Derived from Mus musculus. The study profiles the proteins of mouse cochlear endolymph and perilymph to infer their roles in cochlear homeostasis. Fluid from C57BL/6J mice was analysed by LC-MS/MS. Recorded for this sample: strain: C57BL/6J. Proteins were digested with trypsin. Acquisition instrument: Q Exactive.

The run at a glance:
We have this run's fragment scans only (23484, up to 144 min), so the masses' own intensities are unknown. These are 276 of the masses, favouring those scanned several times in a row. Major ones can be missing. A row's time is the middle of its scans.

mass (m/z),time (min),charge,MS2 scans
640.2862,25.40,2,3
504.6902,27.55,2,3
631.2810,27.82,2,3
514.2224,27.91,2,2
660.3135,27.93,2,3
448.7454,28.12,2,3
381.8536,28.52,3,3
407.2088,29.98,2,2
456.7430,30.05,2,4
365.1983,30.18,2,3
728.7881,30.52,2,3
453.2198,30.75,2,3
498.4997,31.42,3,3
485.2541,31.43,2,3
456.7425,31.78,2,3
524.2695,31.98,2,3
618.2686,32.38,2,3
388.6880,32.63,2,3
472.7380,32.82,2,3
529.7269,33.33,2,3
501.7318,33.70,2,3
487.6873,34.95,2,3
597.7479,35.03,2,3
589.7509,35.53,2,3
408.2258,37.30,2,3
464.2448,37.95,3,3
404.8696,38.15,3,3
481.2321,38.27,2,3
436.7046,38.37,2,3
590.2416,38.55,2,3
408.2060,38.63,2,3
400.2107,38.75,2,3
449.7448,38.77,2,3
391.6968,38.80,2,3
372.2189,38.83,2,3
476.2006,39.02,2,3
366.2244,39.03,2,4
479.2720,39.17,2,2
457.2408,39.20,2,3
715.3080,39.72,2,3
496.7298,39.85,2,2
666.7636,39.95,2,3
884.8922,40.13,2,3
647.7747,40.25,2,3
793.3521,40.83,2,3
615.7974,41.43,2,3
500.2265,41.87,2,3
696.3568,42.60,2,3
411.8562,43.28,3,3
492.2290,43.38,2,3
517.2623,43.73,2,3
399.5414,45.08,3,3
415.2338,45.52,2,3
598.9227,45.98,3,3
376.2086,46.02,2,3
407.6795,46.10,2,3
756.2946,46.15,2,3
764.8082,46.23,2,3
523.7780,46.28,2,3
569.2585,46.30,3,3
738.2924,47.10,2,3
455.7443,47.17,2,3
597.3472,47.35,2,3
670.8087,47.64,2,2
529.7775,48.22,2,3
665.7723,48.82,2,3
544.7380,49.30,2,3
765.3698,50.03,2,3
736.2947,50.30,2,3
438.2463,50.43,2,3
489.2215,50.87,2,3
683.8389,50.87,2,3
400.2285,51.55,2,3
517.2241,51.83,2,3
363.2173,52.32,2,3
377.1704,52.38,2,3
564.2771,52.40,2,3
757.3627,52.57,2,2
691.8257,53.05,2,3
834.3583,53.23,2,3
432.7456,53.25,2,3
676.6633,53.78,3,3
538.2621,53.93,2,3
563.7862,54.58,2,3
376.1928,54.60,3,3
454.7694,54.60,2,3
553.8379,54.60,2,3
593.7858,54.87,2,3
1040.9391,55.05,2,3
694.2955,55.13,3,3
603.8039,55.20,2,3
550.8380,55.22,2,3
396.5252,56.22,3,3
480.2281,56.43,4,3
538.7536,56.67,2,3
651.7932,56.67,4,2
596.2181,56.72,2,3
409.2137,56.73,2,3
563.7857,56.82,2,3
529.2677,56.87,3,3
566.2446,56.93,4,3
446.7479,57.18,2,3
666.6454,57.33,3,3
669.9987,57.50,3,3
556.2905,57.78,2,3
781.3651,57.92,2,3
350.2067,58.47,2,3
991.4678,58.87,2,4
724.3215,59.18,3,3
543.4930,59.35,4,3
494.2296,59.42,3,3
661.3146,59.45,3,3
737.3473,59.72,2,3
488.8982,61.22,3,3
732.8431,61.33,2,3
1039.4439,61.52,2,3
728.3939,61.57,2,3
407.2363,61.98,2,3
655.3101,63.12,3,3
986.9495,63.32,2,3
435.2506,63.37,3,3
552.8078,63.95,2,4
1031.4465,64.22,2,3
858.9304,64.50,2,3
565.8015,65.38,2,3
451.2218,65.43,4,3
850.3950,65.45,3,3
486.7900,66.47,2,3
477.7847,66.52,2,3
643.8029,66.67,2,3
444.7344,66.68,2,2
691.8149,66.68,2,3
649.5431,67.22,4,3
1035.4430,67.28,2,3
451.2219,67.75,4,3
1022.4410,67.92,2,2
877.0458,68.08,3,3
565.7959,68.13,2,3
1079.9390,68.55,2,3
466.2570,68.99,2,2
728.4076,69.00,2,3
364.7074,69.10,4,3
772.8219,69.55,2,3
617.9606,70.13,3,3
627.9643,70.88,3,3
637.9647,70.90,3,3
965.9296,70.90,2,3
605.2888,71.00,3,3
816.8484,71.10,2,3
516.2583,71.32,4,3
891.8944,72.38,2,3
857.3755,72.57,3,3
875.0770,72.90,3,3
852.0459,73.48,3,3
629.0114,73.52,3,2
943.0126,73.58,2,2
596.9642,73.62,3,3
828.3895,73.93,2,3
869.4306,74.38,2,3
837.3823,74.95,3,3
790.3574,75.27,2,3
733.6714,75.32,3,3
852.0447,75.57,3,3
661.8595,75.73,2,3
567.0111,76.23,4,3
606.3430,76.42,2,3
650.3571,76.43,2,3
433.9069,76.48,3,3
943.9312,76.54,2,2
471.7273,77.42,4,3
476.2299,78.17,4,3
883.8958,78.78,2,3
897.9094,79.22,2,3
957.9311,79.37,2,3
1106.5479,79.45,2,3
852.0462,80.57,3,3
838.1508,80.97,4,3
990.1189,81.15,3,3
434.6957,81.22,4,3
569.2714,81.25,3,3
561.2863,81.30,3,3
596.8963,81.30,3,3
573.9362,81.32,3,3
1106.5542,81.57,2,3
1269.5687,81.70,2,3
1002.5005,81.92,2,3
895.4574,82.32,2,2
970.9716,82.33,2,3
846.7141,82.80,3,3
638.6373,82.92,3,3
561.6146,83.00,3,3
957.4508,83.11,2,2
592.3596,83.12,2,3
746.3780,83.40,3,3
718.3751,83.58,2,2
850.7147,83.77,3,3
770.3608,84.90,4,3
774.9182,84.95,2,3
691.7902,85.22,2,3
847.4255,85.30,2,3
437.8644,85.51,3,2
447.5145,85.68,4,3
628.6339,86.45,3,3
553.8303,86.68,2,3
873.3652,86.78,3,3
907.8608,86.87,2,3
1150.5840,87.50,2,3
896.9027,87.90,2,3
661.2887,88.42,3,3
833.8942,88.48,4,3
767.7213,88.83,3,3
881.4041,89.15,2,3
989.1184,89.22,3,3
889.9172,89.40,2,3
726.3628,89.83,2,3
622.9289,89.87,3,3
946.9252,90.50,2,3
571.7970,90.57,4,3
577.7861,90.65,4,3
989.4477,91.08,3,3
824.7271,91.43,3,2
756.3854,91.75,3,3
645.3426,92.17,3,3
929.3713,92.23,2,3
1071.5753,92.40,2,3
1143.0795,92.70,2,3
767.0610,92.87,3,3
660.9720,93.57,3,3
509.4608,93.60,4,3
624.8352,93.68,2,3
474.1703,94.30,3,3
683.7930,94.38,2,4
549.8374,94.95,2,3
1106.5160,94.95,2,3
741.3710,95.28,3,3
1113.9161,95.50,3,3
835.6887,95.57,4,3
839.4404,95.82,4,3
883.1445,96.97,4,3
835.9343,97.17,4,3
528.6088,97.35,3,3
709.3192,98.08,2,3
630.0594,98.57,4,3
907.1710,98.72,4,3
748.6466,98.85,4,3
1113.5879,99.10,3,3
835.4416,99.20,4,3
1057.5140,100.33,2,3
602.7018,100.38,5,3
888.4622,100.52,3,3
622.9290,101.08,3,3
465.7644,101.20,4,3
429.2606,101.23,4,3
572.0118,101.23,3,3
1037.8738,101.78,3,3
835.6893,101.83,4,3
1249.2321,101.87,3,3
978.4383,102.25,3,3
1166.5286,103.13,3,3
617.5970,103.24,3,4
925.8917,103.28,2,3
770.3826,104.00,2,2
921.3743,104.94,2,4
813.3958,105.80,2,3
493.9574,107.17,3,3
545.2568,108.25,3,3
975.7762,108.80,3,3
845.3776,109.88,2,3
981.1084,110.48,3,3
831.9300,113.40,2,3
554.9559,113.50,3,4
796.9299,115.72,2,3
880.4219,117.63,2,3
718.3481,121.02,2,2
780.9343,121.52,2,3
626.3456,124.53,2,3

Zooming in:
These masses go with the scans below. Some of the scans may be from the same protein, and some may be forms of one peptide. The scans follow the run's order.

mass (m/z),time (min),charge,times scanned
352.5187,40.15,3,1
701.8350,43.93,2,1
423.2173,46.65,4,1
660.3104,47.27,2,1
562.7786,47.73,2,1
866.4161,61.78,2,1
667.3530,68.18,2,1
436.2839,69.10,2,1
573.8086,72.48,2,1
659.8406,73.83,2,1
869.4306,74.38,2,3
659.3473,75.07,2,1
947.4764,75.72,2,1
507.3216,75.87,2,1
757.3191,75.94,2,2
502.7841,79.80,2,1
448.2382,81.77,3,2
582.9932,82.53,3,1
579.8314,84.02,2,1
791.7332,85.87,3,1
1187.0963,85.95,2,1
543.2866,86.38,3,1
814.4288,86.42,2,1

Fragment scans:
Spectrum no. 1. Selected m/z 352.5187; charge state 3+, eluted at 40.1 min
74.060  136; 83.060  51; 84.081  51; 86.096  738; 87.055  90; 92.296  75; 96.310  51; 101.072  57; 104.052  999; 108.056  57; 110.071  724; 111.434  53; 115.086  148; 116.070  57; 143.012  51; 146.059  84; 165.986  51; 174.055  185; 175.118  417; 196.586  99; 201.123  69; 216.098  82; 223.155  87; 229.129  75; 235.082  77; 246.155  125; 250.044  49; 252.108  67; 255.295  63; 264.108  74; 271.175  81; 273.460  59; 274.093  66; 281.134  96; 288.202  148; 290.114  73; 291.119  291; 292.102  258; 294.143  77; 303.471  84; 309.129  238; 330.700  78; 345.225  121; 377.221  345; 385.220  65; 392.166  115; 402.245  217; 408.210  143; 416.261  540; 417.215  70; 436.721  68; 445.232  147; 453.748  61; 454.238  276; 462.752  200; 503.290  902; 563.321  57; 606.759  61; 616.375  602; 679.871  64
Putative IDs:
#1 MGNHLTNLR, very high, 99%
Protein: Ferritin light chain 1 (Ftl1, P29391)
Peak labels: 175.118 = y1 | 288.202 = y2 | 402.245 = y3 | 503.290 = y4 | 616.375 = y5 | 377.221 = y6++ | 462.752 = y8++ | 271.175 = y2-NH3 | 385.220 = y3-NH3 | 453.748 = y8-H2O++ | 454.238 = y8-NH3++ | 216.098 = internal TN | 252.108 = internal NH | 309.129 = internal GNH | 74.060 = imm(T) | 86.096 = imm(L/I) | 87.055 = imm(N) | 104.052 = imm(M) | 110.071 = imm(H)

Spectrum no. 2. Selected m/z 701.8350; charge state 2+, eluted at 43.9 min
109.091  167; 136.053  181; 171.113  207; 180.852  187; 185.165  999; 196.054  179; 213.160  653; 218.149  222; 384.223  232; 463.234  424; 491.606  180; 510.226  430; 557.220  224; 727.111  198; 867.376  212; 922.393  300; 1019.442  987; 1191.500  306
Putative IDs:
#1 VLGNPSNEEMNAK, high, 90%
Protein: Myosin light chain 1/3, skeletal muscle isoform (Myl1, P05977)
Peak labels: 218.149 = y2 | 463.234 = y4 | 922.393 = y8 | 1019.442 = y9 | 510.226 = y9++ | 213.160 = b2 | 384.223 = b4 | 185.165 = a2 | 171.113 = internal LG | 557.220 = internal PSNEE

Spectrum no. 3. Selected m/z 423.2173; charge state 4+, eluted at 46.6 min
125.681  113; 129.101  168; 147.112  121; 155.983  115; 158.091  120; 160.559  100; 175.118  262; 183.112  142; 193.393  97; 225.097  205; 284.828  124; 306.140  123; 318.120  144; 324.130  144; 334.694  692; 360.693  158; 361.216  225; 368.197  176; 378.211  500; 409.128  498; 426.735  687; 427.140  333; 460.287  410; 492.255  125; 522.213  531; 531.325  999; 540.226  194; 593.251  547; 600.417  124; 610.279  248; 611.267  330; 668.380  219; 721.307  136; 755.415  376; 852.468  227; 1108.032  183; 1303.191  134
Putative IDs:
#1 EC(+57.02)HLAQVPSHAVVSR, very high, 99%
Protein: Lactotransferrin (Ltf, P08071)
Peak labels: 175.118 = y1 | 361.216 = y3 | 460.287 = y4 | 531.325 = y5 | 668.380 = y6 | 334.694 = y6++ | 755.415 = y7 | 378.211 = y7++ | 852.468 = y8 | 426.735 = y8++ | 284.828 = y8+++ | 427.140 = b3 | 540.226 = b4 | 611.267 = b5 | 306.140 = b5++ | 158.091 = y1-NH3 | 409.128 = b3-H2O | 522.213 = b4-H2O | 593.251 = b5-H2O | 721.307 = b6-H2O | 225.097 = internal SH | 492.255 = internal PSHAV

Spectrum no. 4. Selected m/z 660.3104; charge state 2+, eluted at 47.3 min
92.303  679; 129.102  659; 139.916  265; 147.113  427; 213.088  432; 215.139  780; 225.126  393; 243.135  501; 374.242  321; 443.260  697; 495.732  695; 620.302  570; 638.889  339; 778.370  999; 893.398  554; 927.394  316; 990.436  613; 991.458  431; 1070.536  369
Putative IDs:
#1 ELSPDGTMN(+0.98)QVK, high, 95%
Protein: Apolipoprotein D (Apod, P51910)
Peak labels: 147.113 = y1 | 374.242 = y3 | 620.302 = y5 | 778.370 = y7 | 893.398 = y8 | 990.436 = y9 | 495.732 = y9++ | 243.135 = b2 | 129.102 = y1-H2O | 225.126 = b2-H2O | 215.139 = a2 | 213.088 = internal PD

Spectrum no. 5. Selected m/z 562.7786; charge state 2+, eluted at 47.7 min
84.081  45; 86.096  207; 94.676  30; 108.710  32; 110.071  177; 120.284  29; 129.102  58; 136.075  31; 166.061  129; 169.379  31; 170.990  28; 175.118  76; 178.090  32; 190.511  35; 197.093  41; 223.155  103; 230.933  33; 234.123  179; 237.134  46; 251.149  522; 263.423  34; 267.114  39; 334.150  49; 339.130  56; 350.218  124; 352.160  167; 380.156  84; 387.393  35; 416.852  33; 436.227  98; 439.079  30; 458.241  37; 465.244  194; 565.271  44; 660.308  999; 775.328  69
Putative IDs:
#1 HLVPSPGDM(+15.99)R, high, 85%
#2 another sequence or form, very low, 15%
Protein: Apolipoprotein N (Apon, G3X9D6)
Peak labels: 175.118 = y1 | 775.328 = y7 | 251.149 = b2 | 350.218 = b3 | 223.155 = a2 | 86.096 = imm(L/I) | 110.071 = imm(H)

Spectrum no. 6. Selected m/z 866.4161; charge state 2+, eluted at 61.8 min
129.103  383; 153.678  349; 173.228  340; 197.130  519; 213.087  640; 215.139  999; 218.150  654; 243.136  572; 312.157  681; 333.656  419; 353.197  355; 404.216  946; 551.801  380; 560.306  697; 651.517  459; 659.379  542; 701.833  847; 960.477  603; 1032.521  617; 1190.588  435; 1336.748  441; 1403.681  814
Relative to scan 4, this peptide measures about 412.21 Da heavier. The peaks in common include that scan's b2. Moved by the same mass, divided by the ion's charge: that scan's y5 to 1032.521 (y9 here), y7 to 1190.588 (y11 here), y9++ to 701.833 (y13++ here).
Putative IDs:
#1 ELSPDGTMNQVK(+27.99)GEAK, high, 90%
Protein: Apolipoprotein D (Apod, P51910)
Peak labels: 218.150 = y2 | 404.216 = y4 | 560.306 = y5 | 659.379 = y6 | 1032.521 = y9 | 1190.588 = y11 | 701.833 = y13++ | 243.136 = b2 | 129.103 = y1-H2O | 312.157 = b3-H2O | 215.139 = a2 | 213.087 = internal PD

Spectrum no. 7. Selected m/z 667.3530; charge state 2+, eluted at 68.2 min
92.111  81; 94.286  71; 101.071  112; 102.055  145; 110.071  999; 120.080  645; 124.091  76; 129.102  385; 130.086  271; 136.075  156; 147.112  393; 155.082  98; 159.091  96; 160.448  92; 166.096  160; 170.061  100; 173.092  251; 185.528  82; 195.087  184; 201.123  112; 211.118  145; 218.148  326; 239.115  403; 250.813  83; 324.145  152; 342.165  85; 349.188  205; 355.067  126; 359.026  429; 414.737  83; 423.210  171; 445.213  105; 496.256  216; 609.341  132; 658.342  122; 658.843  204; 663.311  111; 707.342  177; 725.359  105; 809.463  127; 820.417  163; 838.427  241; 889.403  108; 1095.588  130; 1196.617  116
Putative IDs:
#1 HTSAQSILFMAK, very high, 99%
Protein: Serine (or cysteine) peptidase inhibitor, clade A, member 3K (Serpina3k, A0A0R4J0I1)
Peak labels: 147.112 = y1 | 218.148 = y2 | 349.188 = y3 | 496.256 = y4 | 609.341 = y5 | 809.463 = y7 | 1095.588 = y10 | 1196.617 = y11 | 239.115 = b2 | 725.359 = b7 | 838.427 = b8 | 129.102 = y1-H2O | 130.086 = y1-NH3 | 201.123 = y2-NH3 | 707.342 = b7-H2O | 820.417 = b8-H2O | 211.118 = a2 | 658.342 = precursor-H2O++ | 658.843 = precursor-NH3++ | 101.071 = imm(Q) | 110.071 = imm(H) | 120.080 = imm(F)

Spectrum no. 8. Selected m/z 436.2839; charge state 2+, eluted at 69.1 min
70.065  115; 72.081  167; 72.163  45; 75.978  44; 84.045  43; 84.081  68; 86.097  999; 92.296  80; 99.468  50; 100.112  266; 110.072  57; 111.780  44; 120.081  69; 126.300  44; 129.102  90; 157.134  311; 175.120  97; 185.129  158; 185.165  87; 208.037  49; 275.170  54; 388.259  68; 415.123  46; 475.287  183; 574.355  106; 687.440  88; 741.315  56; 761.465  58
Putative IDs:
#1 LALVSLGAK, high, 95%
Protein: Serine (or cysteine) peptidase inhibitor, clade A, member 3K (Serpina3k, A0A0R4J0I1) (or a close relative)
Peak labels: 275.170 = y3 | 388.259 = y4 | 475.287 = y5 | 574.355 = y6 | 687.440 = y7 | 185.129 = b2 | 129.102 = y1-H2O | 157.134 = a2 | 72.081 = imm(V) | 84.081 = imm(K-NH3) | 86.097 = imm(L/I)

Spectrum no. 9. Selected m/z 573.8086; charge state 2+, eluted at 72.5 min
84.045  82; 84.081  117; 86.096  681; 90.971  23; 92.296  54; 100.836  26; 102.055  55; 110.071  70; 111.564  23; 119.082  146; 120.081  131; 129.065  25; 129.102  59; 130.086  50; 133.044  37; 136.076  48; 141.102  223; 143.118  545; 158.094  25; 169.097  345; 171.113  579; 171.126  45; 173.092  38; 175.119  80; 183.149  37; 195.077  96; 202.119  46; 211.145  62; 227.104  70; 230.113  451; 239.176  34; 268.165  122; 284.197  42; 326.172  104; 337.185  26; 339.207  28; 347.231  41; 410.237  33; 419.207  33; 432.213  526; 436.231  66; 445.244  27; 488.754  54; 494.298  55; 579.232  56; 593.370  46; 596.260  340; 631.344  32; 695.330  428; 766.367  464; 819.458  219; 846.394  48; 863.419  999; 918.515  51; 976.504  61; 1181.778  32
Putative IDs:
#1 AVLPAVC(+57.02)FNR, very high, 99%
Protein: Serine (or cysteine) peptidase inhibitor, clade A, member 3K (Serpina3k, A0A0R4J0I1)
Peak labels: 175.119 = y1 | 436.231 = y3 | 596.260 = y4 | 695.330 = y5 | 766.367 = y6 | 863.419 = y7 | 432.213 = y7++ | 976.504 = y8 | 488.754 = y8++ | 171.113 = b2 | 284.197 = b3 | 158.094 = y1-NH3 | 419.207 = y3-NH3 | 579.232 = y4-NH3 | 846.394 = y7-NH3 | 143.118 = a2 | 141.102 = internal PA-CO | 169.097 = internal PA | 183.149 = internal LP-CO | 211.145 = internal LP | 268.165 = internal PAV | 86.096 = imm(L/I) | 120.081 = imm(F) | 133.044 = imm(C(cam))

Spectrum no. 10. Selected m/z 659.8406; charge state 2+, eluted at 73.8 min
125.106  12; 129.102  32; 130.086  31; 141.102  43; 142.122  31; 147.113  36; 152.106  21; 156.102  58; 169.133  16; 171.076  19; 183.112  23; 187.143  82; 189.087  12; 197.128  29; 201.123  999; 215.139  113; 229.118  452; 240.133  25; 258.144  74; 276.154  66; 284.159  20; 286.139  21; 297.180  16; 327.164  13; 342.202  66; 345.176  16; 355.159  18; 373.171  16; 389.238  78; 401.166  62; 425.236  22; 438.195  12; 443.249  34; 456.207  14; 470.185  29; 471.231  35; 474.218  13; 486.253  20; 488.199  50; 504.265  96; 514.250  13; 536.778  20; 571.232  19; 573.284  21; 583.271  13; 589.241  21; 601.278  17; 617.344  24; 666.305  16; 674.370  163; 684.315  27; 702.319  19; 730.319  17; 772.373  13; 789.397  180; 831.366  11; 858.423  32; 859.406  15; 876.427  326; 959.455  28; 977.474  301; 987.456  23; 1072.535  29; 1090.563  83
Putative IDs:
#1 DILTSN(+0.98)GIDIEK, very high, 99%
Protein: Apolipoprotein D (Apod, P51910)
Peak labels: 147.113 = y1 | 276.154 = y2 | 389.238 = y3 | 504.265 = y4 | 617.344 = y5 | 674.370 = y6 | 789.397 = y7 | 876.427 = y8 | 977.474 = y9 | 1090.563 = y10 | 229.118 = b2 | 342.202 = b3 | 443.249 = b4 | 129.102 = y1-H2O | 130.086 = y1-NH3 | 258.144 = y2-H2O | 486.253 = y4-H2O | 772.373 = y7-NH3 | 858.423 = y8-H2O | 859.406 = y8-NH3 | 536.778 = y10-H2O++ | 425.236 = b4-H2O | 684.315 = b7-H2O | 201.123 = a2 | 171.076 = internal TS-H2O | 187.143 = internal LT-CO | 189.087 = internal TS | 197.128 = internal LT-H2O | 215.139 = internal LT | 286.139 = internal N(+0.98)GI | 373.171 = internal SN(+0.98)GI | 401.166 = internal N(+0.98)GID

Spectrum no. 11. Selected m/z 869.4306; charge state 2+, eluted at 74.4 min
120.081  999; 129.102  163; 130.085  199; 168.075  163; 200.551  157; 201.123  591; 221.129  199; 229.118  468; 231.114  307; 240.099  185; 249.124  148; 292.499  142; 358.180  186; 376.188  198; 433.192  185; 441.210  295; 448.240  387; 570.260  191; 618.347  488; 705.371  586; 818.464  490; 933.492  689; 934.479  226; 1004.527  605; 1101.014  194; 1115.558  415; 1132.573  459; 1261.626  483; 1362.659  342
Putative IDs:
#1 EVFTEQADLSGITEAK, very high, 99%
Protein: Serine (or cysteine) peptidase inhibitor, clade A, member 3K (Serpina3k, A0A0R4J0I1)
Peak labels: 448.240 = y4 | 618.347 = y6 | 705.371 = y7 | 818.464 = y8 | 933.492 = y9 | 1004.527 = y10 | 1132.573 = y11 | 1261.626 = y12 | 1362.659 = y13 | 229.118 = b2 | 376.188 = b3 | 129.102 = y1-H2O | 130.085 = y1-NH3 | 1115.558 = y11-NH3 | 358.180 = b3-H2O | 201.123 = a2 | 221.129 = internal FT-CO | 231.114 = internal FT-H2O | 249.124 = internal FT | 120.081 = imm(F)

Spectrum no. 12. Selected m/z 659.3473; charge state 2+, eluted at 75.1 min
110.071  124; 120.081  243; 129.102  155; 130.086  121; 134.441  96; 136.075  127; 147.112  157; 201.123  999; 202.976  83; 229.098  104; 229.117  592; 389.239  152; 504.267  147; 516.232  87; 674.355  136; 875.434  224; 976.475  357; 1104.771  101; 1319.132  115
Relative to scan 10, this peptide measures about 0.99 Da lighter. The peaks in common include that scan's b2, y1, y3 and y4. Moved by the same mass: scan 10's y8 to 875.434.
Putative IDs:
#1 DILTSNGIDIEK, high, 90%
Protein: Apolipoprotein D (Apod, P51910)
Peak labels: 147.112 = y1 | 389.239 = y3 | 504.267 = y4 | 875.434 = y8 | 229.117 = b2 | 129.102 = y1-H2O | 130.086 = y1-NH3 | 201.123 = a2

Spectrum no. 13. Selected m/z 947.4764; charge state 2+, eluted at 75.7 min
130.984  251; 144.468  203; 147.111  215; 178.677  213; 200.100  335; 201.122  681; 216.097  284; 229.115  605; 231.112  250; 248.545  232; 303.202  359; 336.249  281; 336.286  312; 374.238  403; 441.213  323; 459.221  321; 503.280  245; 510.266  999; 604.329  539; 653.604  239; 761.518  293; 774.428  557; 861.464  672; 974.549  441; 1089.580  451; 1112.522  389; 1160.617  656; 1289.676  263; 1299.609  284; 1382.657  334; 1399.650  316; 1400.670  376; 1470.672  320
Against scan 11, the neutral mass is about 156.09 Da heavier. The peaks in common include scan 11's b2. Moved by the same mass: scan 11's y4 to 604.329 (y5 here), y6 to 774.428 (y7 here), y7 to 861.464 (y8 here), y8 to 974.549 (y9 here), y9 to 1089.580 (y10 here).
Putative IDs:
#1 EVFTEQADLSGITEAK(+27.99)K, high, 90%
Protein: Serine (or cysteine) peptidase inhibitor, clade A, member 3K (Serpina3k, A0A0R4J0I1)
Peak labels: 147.111 = y1 | 303.202 = y2 | 374.238 = y3 | 503.280 = y4 | 604.329 = y5 | 774.428 = y7 | 861.464 = y8 | 974.549 = y9 | 1089.580 = y10 | 1160.617 = y11 | 229.115 = b2 | 459.221 = b4-H2O | 201.122 = a2 | 200.100 = internal QA

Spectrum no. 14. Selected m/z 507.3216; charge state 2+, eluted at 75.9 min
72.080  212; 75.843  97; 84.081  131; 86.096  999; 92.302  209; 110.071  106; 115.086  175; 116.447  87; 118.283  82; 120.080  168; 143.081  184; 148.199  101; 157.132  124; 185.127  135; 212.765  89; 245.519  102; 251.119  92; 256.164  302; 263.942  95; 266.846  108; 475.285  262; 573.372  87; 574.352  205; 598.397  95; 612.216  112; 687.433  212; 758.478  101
Against scan 8, this peptide measures about 142.08 Da heavier. The peaks in common include scan 8's y5, y6 and y7.
Putative IDs:
#1 AALALVSLGAK, high, 95%
Protein: Serine (or cysteine) peptidase inhibitor, clade A, member 3K (Serpina3k, A0A0R4J0I1) (or a close relative)
Peak labels: 475.285 = y5 | 574.352 = y6 | 687.433 = y7 | 758.478 = y8 | 143.081 = b2 | 256.164 = b3 | 115.086 = a2 | 157.132 = internal AL-CO | 185.127 = internal AL | 72.080 = imm(V) | 84.081 = imm(K-NH3) | 86.096 = imm(L/I)

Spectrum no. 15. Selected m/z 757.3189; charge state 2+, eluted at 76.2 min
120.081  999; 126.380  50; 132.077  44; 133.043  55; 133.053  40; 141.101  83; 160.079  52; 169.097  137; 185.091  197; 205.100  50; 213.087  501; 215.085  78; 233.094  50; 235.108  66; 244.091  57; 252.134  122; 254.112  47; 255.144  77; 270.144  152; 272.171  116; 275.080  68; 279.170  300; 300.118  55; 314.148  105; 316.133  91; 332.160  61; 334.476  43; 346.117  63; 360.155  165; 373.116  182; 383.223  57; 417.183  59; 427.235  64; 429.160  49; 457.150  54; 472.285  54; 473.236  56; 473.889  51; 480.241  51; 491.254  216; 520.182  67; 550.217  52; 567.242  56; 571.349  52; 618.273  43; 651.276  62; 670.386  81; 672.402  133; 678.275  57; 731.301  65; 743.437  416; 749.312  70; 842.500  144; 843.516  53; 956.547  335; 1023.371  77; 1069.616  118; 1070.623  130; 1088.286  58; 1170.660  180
Putative IDs:
#1 MTTTDQANC(+57.02)PDFL, very high, 99%
Protein: Apolipoprotein D (Apod, P51910)
Peak labels: 279.170 = y2 | 491.254 = y4 | 651.276 = y5 | 233.094 = b2 | 550.217 = b5 | 678.275 = b6 | 749.312 = b7 | 1023.371 = b9 | 473.236 = y4-H2O | 215.085 = b2-H2O | 316.133 = b3-H2O | 417.183 = b4-H2O | 731.301 = b7-H2O | 205.100 = a2 | 346.117 = internal ANC(+57.02) | 360.155 = internal PDF | 373.116 = internal C(+57.02)PD | 520.182 = internal C(+57.02)PDF | 120.081 = imm(F) | 133.043 = imm(C(cam))

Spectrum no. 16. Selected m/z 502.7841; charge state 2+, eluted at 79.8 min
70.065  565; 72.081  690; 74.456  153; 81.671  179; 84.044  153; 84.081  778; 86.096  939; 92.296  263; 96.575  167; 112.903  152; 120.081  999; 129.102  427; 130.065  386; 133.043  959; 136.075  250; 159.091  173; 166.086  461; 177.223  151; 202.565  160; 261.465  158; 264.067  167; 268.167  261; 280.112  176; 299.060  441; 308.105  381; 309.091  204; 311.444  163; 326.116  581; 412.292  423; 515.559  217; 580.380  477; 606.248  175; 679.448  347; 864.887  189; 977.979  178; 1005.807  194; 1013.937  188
Putative IDs:
#1 KAVLPAVC(+57.02)F, very high, 99%
Protein: Serine (or cysteine) peptidase inhibitor, clade A, member 3K (Serpina3k, A0A0R4J0I1)
Peak labels: 166.086 = y1 | 326.116 = y2 | 412.292 = b4 | 580.380 = b6 | 679.448 = b7 | 308.105 = y2-H2O | 268.167 = internal PAV | 70.065 = imm(P) | 72.081 = imm(V) | 84.081 = imm(K-NH3) | 86.096 = imm(L/I) | 120.081 = imm(F) | 133.043 = imm(C(cam))

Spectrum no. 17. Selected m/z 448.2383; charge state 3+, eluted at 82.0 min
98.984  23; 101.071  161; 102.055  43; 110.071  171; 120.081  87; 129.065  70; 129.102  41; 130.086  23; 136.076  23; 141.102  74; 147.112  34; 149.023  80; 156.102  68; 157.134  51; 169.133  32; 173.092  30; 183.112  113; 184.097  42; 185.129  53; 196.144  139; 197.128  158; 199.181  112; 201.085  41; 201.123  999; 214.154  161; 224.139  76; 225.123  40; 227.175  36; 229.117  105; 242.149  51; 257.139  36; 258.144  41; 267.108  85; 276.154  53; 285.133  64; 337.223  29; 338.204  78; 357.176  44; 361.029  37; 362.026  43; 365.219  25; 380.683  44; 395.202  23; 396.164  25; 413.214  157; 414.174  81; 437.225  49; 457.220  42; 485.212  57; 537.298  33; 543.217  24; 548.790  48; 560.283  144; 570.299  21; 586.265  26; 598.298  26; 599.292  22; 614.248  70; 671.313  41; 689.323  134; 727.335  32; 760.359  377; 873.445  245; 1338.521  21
Putative IDs:
#1 DLQILAEFHEK, very high, 99%
Protein: Serine (or cysteine) peptidase inhibitor, clade A, member 3K (Serpina3k, A0A0R4J0I1) (or a close relative)
Peak labels: 147.112 = y1 | 276.154 = y2 | 413.214 = y3 | 560.283 = y4 | 689.323 = y5 | 760.359 = y6 | 380.683 = y6++ | 873.445 = y7 | 437.225 = y7++ | 229.117 = b2 | 357.176 = b3 | 129.102 = y1-H2O | 130.086 = y1-NH3 | 258.144 = y2-H2O | 395.202 = y3-H2O | 671.313 = y5-H2O | 548.790 = y9-H2O++ | 201.123 = a2 | 157.134 = internal LA-CO | 173.092 = internal AE-CO | 185.129 = internal LA | 199.181 = internal IL-CO | 201.085 = internal AE | 214.154 = internal LQ-CO | 227.175 = internal IL | 242.149 = internal LQ | 257.139 = internal FH-CO | 267.108 = internal HE | 285.133 = internal FH | 396.164 = internal EFH-H2O | 414.174 = internal EFH | 485.212 = internal AEFH | 543.217 = internal EFHE | 101.071 = imm(Q) | 102.055 = imm(E) | 110.071 = imm(H) | 120.081 = imm(F)

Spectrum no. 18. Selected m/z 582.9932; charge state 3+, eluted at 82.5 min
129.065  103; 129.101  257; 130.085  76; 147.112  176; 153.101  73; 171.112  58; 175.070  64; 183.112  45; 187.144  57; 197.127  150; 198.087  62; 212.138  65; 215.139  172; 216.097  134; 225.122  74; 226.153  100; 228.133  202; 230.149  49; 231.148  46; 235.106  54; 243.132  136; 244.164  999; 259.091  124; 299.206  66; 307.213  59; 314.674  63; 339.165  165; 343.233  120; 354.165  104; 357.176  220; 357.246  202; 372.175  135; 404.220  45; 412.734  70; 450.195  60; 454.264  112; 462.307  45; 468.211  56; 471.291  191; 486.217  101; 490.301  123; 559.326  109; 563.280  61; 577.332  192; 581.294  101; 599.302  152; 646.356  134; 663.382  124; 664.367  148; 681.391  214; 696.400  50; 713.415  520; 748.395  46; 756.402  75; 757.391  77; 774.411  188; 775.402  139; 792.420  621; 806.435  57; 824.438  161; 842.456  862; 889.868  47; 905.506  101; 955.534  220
Putative IDs:
#1 KTLFSSQIEELNLPK, very high, 99%
Protein: Serine (or cysteine) peptidase inhibitor, clade A, member 3K (Serpina3k, A0A0R4J0I1)
Peak labels: 147.112 = y1 | 244.164 = y2 | 357.246 = y3 | 471.291 = y4 | 713.415 = y6 | 842.456 = y7 | 955.534 = y8 | 230.149 = b2 | 343.233 = b3 | 490.301 = b4 | 577.332 = b5 | 664.367 = b6 | 792.420 = b7 | 905.506 = b8 | 129.101 = y1-H2O | 130.085 = y1-NH3 | 226.153 = y2-H2O | 454.264 = y4-NH3 | 824.438 = y7-H2O | 212.138 = b2-H2O | 559.326 = b5-H2O | 646.356 = b6-H2O | 774.411 = b7-H2O | 775.402 = b7-NH3 | 462.307 = a4 | 175.070 = internal SS | 187.144 = internal TL-CO | 197.127 = internal TL-H2O | 198.087 = internal SQ-H2O | 215.139 = internal TL | 216.097 = internal SQ | 225.122 = internal IE-H2O | 228.133 = internal LN | 235.106 = internal FS | 243.132 = internal IE | 259.091 = internal EE | 339.165 = internal ELN-H2O | 354.165 = internal IEE-H2O | 357.176 = internal ELN | 372.175 = internal IEE | 450.195 = internal FSSQ | 486.217 = internal EELN

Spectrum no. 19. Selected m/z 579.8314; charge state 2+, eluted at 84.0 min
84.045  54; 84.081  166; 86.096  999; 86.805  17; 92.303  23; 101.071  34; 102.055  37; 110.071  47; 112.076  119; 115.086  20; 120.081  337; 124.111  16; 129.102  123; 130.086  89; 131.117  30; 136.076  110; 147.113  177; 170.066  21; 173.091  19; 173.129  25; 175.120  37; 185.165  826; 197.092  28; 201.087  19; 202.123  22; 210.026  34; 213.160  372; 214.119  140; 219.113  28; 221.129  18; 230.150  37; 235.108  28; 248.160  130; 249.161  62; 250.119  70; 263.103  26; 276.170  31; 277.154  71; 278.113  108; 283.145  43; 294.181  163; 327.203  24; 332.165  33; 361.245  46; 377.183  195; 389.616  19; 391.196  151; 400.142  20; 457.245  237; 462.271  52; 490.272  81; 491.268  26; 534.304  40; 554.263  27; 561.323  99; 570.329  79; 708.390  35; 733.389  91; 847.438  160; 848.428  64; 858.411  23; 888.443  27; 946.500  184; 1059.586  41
Putative IDs:
#1 VLVNYIYFK, very high, 99%
Protein: Serine (or cysteine) peptidase inhibitor, clade A, member 3K (Serpina3k, A0A0R4J0I1) (or a close relative)
Peak labels: 147.113 = y1 | 294.181 = y2 | 457.245 = y3 | 570.329 = y4 | 733.389 = y5 | 847.438 = y6 | 946.500 = y7 | 1059.586 = y8 | 213.160 = b2 | 129.102 = y1-H2O | 130.086 = y1-NH3 | 276.170 = y2-H2O | 277.154 = y2-NH3 | 185.165 = a2 | 214.119 = internal VN | 250.119 = internal NY-CO | 278.113 = internal NY | 327.203 = internal LVN | 377.183 = internal VNY | 391.196 = internal NYI | 554.263 = internal NYIY | 84.081 = imm(K-NH3) | 86.096 = imm(L/I) | 120.081 = imm(F) | 136.076 = imm(Y)

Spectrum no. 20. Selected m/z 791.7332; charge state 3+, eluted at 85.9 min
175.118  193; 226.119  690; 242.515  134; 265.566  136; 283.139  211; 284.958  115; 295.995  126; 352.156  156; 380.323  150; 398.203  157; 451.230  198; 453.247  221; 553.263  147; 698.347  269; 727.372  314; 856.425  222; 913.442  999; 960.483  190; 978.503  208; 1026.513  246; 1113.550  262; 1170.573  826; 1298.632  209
Putative IDs:
#1 VAGPQPAQTGAPQGSLGEYLFER, very high, 99%
Protein: Ferritin light chain 1 (Ftl1, P29391)
Peak labels: 175.118 = y1 | 451.230 = y3 | 226.119 = y3++ | 727.372 = y5 | 856.425 = y6 | 913.442 = y7 | 1026.513 = y8 | 1113.550 = y9 | 1170.573 = y10 | 1298.632 = y11 | 698.347 = y12++ | 453.247 = b5 | 978.503 = b11 | 960.483 = b11-H2O | 283.139 = internal GPQ | 398.203 = internal PAQT | 553.263 = internal EYLF

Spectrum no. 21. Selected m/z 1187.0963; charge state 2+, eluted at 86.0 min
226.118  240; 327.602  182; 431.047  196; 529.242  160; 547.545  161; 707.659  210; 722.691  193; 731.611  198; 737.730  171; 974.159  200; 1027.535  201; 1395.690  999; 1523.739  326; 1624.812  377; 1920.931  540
Putative IDs:
#1 VAGPQPAQTGAPQGSLGEYLFER, low, 60%
#2 another sequence or form, low, 40%
Protein: Ferritin light chain 1 (Ftl1, P29391), if the peptide is right
Peak labels: 1395.690 = y12 | 1523.739 = y14 | 1624.812 = y15 | 1920.931 = y18 | 226.118 = internal PQ

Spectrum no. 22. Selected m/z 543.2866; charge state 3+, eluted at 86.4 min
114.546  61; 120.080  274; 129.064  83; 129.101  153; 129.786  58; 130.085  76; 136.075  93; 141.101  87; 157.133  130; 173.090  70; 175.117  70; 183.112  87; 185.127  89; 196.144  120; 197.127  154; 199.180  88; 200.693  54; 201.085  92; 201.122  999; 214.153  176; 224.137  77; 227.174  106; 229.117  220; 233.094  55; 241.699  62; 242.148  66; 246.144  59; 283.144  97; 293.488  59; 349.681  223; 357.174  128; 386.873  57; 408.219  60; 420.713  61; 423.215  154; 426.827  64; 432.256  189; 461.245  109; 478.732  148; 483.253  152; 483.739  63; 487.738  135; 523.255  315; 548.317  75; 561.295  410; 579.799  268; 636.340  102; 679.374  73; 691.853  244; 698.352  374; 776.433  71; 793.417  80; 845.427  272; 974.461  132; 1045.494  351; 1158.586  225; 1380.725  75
Relative to scan 17, the neutral mass is about 285.14 Da heavier. Recurring here: scan 17's b2 and b3. Shifted by that mass: that scan's y1 to 432.256 (y3 here), y2 to 561.295 (y4 here), y3 to 698.352 (y5 here), y4 to 845.427 (y6 here), y5 to 974.461 (y7 here).
Putative IDs:
#1 DLQILAEFHEK(+27.99)TR, moderate, 80%
#2 DLQILAEFHEKT(+27.99)R, very low, 10%
The doubt is over which residue is modified.
Protein: Serine (or cysteine) peptidase inhibitor, clade A, member 3K (Serpina3k, A0A0R4J0I1) (or a close relative)
Peak labels (first sequence): 175.117 = y1 | 432.256 = y3 | 561.295 = y4 | 698.352 = y5 | 349.681 = y5++ | 845.427 = y6 | 423.215 = y6++ | 974.461 = y7 | 487.738 = y7++ | 1045.494 = y8 | 523.255 = y8++ | 1158.586 = y9 | 579.799 = y9++ | 636.340 = y10++ | 229.117 = b2 | 357.174 = b3 | 478.732 = y7-H2O++ | 691.853 = y11-NH3++ | 201.122 = a2 | 157.133 = internal LA-CO | 173.090 = internal AE-CO | 185.127 = internal LA | 199.180 = internal IL-CO | 201.085 = internal AE | 214.153 = internal LQ-CO | 227.174 = internal IL | 242.148 = internal LQ | 120.080 = imm(F)

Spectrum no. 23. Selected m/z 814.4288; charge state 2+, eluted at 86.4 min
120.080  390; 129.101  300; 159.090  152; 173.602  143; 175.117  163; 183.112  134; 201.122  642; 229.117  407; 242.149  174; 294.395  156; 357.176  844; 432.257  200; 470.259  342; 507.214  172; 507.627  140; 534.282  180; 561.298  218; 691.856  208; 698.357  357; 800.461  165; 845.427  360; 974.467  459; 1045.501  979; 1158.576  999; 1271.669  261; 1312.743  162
Compared with scan 17, this peptide measures about 285.15 Da heavier. Recurring here: scan 17's b2 and b3. Shifted by that mass: scan 17's y1 to 432.257 (y3 here), y2 to 561.298 (y4 here), y3 to 698.357 (y5 here), y4 to 845.427 (y6 here), y5 to 974.467 (y7 here).
Putative IDs:
#1 DLQILAEFHEK(+27.99)TR, high, 90%
Protein: Serine (or cysteine) peptidase inhibitor, clade A, member 3K (Serpina3k, A0A0R4J0I1) (or a close relative)
Peak labels: 175.117 = y1 | 432.257 = y3 | 561.298 = y4 | 698.357 = y5 | 845.427 = y6 | 974.467 = y7 | 1045.501 = y8 | 1158.576 = y9 | 1271.669 = y10 | 229.117 = b2 | 357.176 = b3 | 470.259 = b4 | 534.282 = b9++ | 691.856 = y11-NH3++ | 201.122 = a2 | 242.149 = internal LQ | 120.080 = imm(F)

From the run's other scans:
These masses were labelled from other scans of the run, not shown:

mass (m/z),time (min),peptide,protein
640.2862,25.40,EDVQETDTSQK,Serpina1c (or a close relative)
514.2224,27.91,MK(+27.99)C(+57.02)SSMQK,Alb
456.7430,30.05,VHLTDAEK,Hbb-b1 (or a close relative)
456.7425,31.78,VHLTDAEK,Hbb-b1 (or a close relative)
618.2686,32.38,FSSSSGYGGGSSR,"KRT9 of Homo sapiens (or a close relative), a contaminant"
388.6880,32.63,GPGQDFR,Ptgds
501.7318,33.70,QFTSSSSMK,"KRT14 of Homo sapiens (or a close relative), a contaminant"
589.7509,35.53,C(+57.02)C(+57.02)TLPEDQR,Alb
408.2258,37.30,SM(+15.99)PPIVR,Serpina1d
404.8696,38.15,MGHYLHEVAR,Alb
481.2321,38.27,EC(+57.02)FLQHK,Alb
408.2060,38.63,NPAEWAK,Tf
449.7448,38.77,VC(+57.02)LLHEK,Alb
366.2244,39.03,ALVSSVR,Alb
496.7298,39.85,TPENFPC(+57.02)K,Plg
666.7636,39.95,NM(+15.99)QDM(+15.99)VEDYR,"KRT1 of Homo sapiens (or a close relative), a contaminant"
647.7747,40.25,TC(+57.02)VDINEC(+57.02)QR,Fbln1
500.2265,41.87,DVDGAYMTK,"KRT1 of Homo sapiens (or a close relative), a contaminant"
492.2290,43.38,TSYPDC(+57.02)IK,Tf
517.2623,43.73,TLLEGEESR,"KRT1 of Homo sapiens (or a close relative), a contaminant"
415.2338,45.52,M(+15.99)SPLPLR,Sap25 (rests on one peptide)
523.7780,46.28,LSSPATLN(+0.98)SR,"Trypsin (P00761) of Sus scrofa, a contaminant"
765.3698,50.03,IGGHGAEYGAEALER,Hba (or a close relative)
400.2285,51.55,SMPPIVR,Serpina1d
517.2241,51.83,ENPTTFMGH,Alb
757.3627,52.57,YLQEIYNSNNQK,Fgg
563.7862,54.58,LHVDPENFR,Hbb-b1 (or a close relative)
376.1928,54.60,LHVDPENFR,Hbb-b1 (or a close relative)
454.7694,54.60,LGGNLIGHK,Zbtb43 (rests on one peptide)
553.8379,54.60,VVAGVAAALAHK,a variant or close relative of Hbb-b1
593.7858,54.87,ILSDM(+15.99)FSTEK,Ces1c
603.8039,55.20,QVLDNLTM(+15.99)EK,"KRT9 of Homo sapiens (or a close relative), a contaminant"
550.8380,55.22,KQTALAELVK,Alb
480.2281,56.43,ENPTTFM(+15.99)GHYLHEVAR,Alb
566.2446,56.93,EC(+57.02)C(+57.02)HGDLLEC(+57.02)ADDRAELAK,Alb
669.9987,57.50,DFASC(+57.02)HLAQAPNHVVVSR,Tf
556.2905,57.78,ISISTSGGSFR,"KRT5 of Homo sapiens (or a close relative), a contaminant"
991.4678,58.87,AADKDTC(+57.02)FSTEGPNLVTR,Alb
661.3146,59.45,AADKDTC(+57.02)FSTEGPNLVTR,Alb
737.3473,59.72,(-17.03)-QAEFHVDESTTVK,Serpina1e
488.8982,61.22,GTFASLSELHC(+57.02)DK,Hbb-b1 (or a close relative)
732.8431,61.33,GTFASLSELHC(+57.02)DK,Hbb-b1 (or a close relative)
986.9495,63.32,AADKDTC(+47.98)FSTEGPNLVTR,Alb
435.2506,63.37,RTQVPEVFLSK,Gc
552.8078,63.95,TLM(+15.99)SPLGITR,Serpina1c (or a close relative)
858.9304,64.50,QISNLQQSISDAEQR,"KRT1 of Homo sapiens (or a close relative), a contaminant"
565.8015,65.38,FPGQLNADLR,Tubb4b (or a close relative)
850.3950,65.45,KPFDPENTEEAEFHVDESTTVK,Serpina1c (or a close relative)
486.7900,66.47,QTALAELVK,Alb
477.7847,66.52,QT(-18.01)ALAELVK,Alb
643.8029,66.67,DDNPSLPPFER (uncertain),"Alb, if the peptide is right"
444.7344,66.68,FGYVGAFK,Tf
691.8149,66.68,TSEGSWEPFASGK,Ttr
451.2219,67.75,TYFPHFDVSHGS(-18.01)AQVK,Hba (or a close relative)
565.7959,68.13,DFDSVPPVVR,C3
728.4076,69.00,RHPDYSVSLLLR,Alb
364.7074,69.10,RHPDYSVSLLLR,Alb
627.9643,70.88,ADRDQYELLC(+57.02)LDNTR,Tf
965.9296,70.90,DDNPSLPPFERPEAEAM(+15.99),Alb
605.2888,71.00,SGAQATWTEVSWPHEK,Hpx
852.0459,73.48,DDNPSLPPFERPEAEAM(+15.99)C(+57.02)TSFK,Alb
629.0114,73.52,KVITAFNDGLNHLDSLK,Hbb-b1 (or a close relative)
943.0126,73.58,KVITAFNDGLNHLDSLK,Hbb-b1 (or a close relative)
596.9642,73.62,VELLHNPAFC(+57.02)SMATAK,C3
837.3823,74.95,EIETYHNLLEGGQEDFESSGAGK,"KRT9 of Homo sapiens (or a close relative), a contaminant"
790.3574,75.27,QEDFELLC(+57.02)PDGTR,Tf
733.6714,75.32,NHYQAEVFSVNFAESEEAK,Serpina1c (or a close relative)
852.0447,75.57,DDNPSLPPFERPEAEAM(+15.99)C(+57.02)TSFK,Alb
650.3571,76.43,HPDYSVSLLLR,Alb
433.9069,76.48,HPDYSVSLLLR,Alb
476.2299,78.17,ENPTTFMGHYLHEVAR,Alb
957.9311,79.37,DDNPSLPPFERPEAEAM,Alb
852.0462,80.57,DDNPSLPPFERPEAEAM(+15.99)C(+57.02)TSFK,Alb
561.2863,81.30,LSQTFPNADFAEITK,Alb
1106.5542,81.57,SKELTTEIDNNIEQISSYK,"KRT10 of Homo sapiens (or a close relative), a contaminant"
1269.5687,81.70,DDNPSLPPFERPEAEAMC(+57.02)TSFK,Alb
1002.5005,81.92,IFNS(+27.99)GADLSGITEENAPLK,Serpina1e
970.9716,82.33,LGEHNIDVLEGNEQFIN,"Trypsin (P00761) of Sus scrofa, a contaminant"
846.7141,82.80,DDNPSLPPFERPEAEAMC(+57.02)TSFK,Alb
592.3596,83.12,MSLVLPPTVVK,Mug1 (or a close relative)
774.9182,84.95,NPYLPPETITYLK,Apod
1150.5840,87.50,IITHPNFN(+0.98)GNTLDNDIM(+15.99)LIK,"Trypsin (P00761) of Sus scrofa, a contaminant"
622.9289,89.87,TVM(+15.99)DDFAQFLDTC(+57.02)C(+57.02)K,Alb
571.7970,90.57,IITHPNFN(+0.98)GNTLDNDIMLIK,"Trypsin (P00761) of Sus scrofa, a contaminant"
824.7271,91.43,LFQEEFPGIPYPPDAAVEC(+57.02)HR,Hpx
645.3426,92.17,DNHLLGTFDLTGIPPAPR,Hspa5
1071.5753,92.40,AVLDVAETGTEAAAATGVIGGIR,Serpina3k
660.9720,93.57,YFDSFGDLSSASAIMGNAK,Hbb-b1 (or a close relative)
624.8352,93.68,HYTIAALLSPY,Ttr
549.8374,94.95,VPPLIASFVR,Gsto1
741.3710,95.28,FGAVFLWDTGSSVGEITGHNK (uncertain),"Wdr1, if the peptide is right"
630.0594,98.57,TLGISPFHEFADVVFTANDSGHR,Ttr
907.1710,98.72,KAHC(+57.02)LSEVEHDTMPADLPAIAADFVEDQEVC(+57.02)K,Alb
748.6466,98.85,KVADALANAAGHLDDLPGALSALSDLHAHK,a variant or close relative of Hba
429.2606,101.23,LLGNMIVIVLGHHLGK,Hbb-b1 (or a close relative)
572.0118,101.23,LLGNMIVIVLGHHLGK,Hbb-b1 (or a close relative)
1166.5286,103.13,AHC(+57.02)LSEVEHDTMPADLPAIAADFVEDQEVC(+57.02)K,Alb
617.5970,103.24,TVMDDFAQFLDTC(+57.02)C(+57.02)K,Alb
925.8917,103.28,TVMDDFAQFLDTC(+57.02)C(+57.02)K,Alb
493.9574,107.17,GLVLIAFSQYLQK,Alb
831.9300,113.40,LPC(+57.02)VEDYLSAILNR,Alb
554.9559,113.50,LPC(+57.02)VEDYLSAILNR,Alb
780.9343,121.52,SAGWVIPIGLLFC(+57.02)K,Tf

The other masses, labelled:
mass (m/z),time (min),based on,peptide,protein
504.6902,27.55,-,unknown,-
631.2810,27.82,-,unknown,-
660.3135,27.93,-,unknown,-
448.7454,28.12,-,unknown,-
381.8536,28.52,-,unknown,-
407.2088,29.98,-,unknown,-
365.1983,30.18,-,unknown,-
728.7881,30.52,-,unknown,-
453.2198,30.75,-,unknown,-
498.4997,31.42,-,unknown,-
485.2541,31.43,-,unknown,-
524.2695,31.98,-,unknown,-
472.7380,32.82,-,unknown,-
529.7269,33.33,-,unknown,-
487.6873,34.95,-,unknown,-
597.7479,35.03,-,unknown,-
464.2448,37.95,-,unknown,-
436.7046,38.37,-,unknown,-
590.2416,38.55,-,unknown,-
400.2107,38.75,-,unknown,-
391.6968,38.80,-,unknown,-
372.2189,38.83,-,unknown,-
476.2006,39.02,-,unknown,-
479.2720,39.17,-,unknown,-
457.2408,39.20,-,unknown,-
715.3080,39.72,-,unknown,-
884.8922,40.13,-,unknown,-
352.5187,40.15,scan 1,MGNHLTNLR,Ftl1
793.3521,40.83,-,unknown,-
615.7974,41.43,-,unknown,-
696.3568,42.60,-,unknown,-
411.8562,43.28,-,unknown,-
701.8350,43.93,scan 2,VLGNPSNEEMNAK,Myl1
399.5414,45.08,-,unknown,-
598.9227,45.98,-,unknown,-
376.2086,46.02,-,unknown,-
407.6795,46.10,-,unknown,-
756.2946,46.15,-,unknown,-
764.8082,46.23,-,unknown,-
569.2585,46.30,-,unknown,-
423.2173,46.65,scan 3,EC(+57.02)HLAQVPSHAVVSR,Ltf
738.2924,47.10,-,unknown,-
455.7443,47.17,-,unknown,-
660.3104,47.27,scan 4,ELSPDGTMN(+0.98)QVK,Apod
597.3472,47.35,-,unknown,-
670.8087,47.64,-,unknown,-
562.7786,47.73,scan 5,HLVPSPGDM(+15.99)R,Apon
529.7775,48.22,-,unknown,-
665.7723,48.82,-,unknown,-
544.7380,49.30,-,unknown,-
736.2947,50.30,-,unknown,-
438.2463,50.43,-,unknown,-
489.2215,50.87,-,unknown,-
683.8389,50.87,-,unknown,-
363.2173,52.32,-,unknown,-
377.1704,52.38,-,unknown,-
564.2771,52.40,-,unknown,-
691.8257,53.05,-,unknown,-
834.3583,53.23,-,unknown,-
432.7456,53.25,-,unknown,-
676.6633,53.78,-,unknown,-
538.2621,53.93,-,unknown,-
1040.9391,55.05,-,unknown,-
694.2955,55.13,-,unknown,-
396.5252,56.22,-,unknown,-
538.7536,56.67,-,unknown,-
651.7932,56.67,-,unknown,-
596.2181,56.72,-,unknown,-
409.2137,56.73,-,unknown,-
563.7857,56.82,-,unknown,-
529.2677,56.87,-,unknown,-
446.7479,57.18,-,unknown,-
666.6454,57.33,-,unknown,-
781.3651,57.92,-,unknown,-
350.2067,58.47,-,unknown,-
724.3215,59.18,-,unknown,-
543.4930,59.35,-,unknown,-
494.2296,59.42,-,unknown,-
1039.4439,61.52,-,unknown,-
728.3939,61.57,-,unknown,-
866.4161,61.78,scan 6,ELSPDGTMNQVK(+27.99)GEAK,Apod
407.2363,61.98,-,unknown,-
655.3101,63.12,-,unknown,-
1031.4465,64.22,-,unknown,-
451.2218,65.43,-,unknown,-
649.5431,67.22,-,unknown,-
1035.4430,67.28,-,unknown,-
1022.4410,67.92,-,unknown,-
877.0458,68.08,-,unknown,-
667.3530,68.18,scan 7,HTSAQSILFMAK,Serpina3k
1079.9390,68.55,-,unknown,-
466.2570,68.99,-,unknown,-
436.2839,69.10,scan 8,LALVSLGAK,Serpina3k (or a close relative)
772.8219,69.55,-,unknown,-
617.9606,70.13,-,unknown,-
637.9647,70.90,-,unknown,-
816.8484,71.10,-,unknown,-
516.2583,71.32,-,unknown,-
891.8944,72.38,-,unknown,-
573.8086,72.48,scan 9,AVLPAVC(+57.02)FNR,Serpina3k
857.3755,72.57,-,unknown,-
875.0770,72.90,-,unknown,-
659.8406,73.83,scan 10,DILTSN(+0.98)GIDIEK,Apod
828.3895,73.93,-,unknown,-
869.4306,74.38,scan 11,EVFTEQADLSGITEAK,Serpina3k
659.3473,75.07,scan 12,DILTSNGIDIEK,Apod
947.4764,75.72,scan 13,EVFTEQADLSGITEAK(+27.99)K,Serpina3k
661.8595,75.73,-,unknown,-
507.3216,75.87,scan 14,AALALVSLGAK,Serpina3k (or a close relative)
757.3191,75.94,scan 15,MTTTDQANC(+57.02)PDFL,Apod
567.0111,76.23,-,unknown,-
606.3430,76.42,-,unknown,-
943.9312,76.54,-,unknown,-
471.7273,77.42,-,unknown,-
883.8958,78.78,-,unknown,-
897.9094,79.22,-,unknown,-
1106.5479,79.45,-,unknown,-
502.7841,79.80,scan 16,KAVLPAVC(+57.02)F,Serpina3k
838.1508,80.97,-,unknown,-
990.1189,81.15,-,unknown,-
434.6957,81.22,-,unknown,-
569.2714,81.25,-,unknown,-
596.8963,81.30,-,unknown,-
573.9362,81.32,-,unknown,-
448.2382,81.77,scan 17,DLQILAEFHEK,Serpina3k (or a close relative)
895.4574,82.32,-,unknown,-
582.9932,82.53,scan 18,KTLFSSQIEELNLPK,Serpina3k
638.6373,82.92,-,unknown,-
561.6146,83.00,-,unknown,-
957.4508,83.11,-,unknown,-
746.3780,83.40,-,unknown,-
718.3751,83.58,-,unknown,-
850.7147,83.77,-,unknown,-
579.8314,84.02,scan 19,VLVNYIYFK,Serpina3k (or a close relative)
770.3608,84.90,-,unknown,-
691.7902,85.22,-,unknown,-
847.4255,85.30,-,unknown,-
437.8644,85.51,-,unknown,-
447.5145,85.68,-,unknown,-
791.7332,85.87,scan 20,VAGPQPAQTGAPQGSLGEYLFER,Ftl1
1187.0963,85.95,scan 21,VAGPQPAQTGAPQGSLGEYLFER (uncertain),"Ftl1, if the peptide is right"
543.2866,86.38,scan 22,DLQILAEFHEK(+27.99)TR (site uncertain),Serpina3k (or a close relative)
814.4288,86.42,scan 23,DLQILAEFHEK(+27.99)TR,Serpina3k (or a close relative)
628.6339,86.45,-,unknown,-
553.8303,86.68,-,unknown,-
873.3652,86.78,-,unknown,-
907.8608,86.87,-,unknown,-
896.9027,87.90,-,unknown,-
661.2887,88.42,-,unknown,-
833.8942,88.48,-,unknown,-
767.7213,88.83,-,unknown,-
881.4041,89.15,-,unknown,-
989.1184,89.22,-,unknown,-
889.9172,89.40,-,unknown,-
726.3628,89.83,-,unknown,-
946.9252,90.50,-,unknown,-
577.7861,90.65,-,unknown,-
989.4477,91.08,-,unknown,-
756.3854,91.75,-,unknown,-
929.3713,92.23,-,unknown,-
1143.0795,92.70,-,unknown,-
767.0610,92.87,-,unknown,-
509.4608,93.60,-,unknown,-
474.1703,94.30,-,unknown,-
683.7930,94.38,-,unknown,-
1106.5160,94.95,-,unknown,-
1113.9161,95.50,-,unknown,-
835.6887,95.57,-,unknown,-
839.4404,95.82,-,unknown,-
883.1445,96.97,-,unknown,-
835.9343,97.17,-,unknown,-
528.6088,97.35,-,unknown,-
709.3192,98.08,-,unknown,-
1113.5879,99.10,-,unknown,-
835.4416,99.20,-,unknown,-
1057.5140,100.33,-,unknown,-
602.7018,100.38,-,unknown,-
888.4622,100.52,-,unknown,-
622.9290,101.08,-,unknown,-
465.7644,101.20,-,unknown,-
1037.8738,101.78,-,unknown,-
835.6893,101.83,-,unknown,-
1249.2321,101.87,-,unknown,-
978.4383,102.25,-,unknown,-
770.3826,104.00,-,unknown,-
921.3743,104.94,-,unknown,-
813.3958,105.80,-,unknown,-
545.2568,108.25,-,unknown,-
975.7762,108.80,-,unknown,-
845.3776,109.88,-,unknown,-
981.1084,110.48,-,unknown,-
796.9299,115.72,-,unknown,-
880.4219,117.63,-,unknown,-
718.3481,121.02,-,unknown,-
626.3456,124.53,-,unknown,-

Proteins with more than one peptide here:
- Scans 1 and 20: 2 peptides of Ferritin light chain 1 (Ftl1, P29391). These scans cover residues 145-153 and 155-177 of its 183 residues. Scan 21 may belong here too.
- Scans 4, 6, 10, 12 and 15: 4 peptides of Apolipoprotein D (Apod, P51910). These scans cover residues 80-95 and 165-189 of its 189 residues.
- Scans 7, 8, 9, 11, 13, 14, 16, 17, 18, 19, 22 and 23: 11 peptides of Serine (or cysteine) peptidase inhibitor, clade A, member 3K (Serpina3k, A0A0R4J0I1). These scans cover residues 81-91, 145-157, 205-213, 300-314, 335-351, 384-394 and 402-413 of its 418 residues. 5 of the peptides could also come from a close relative.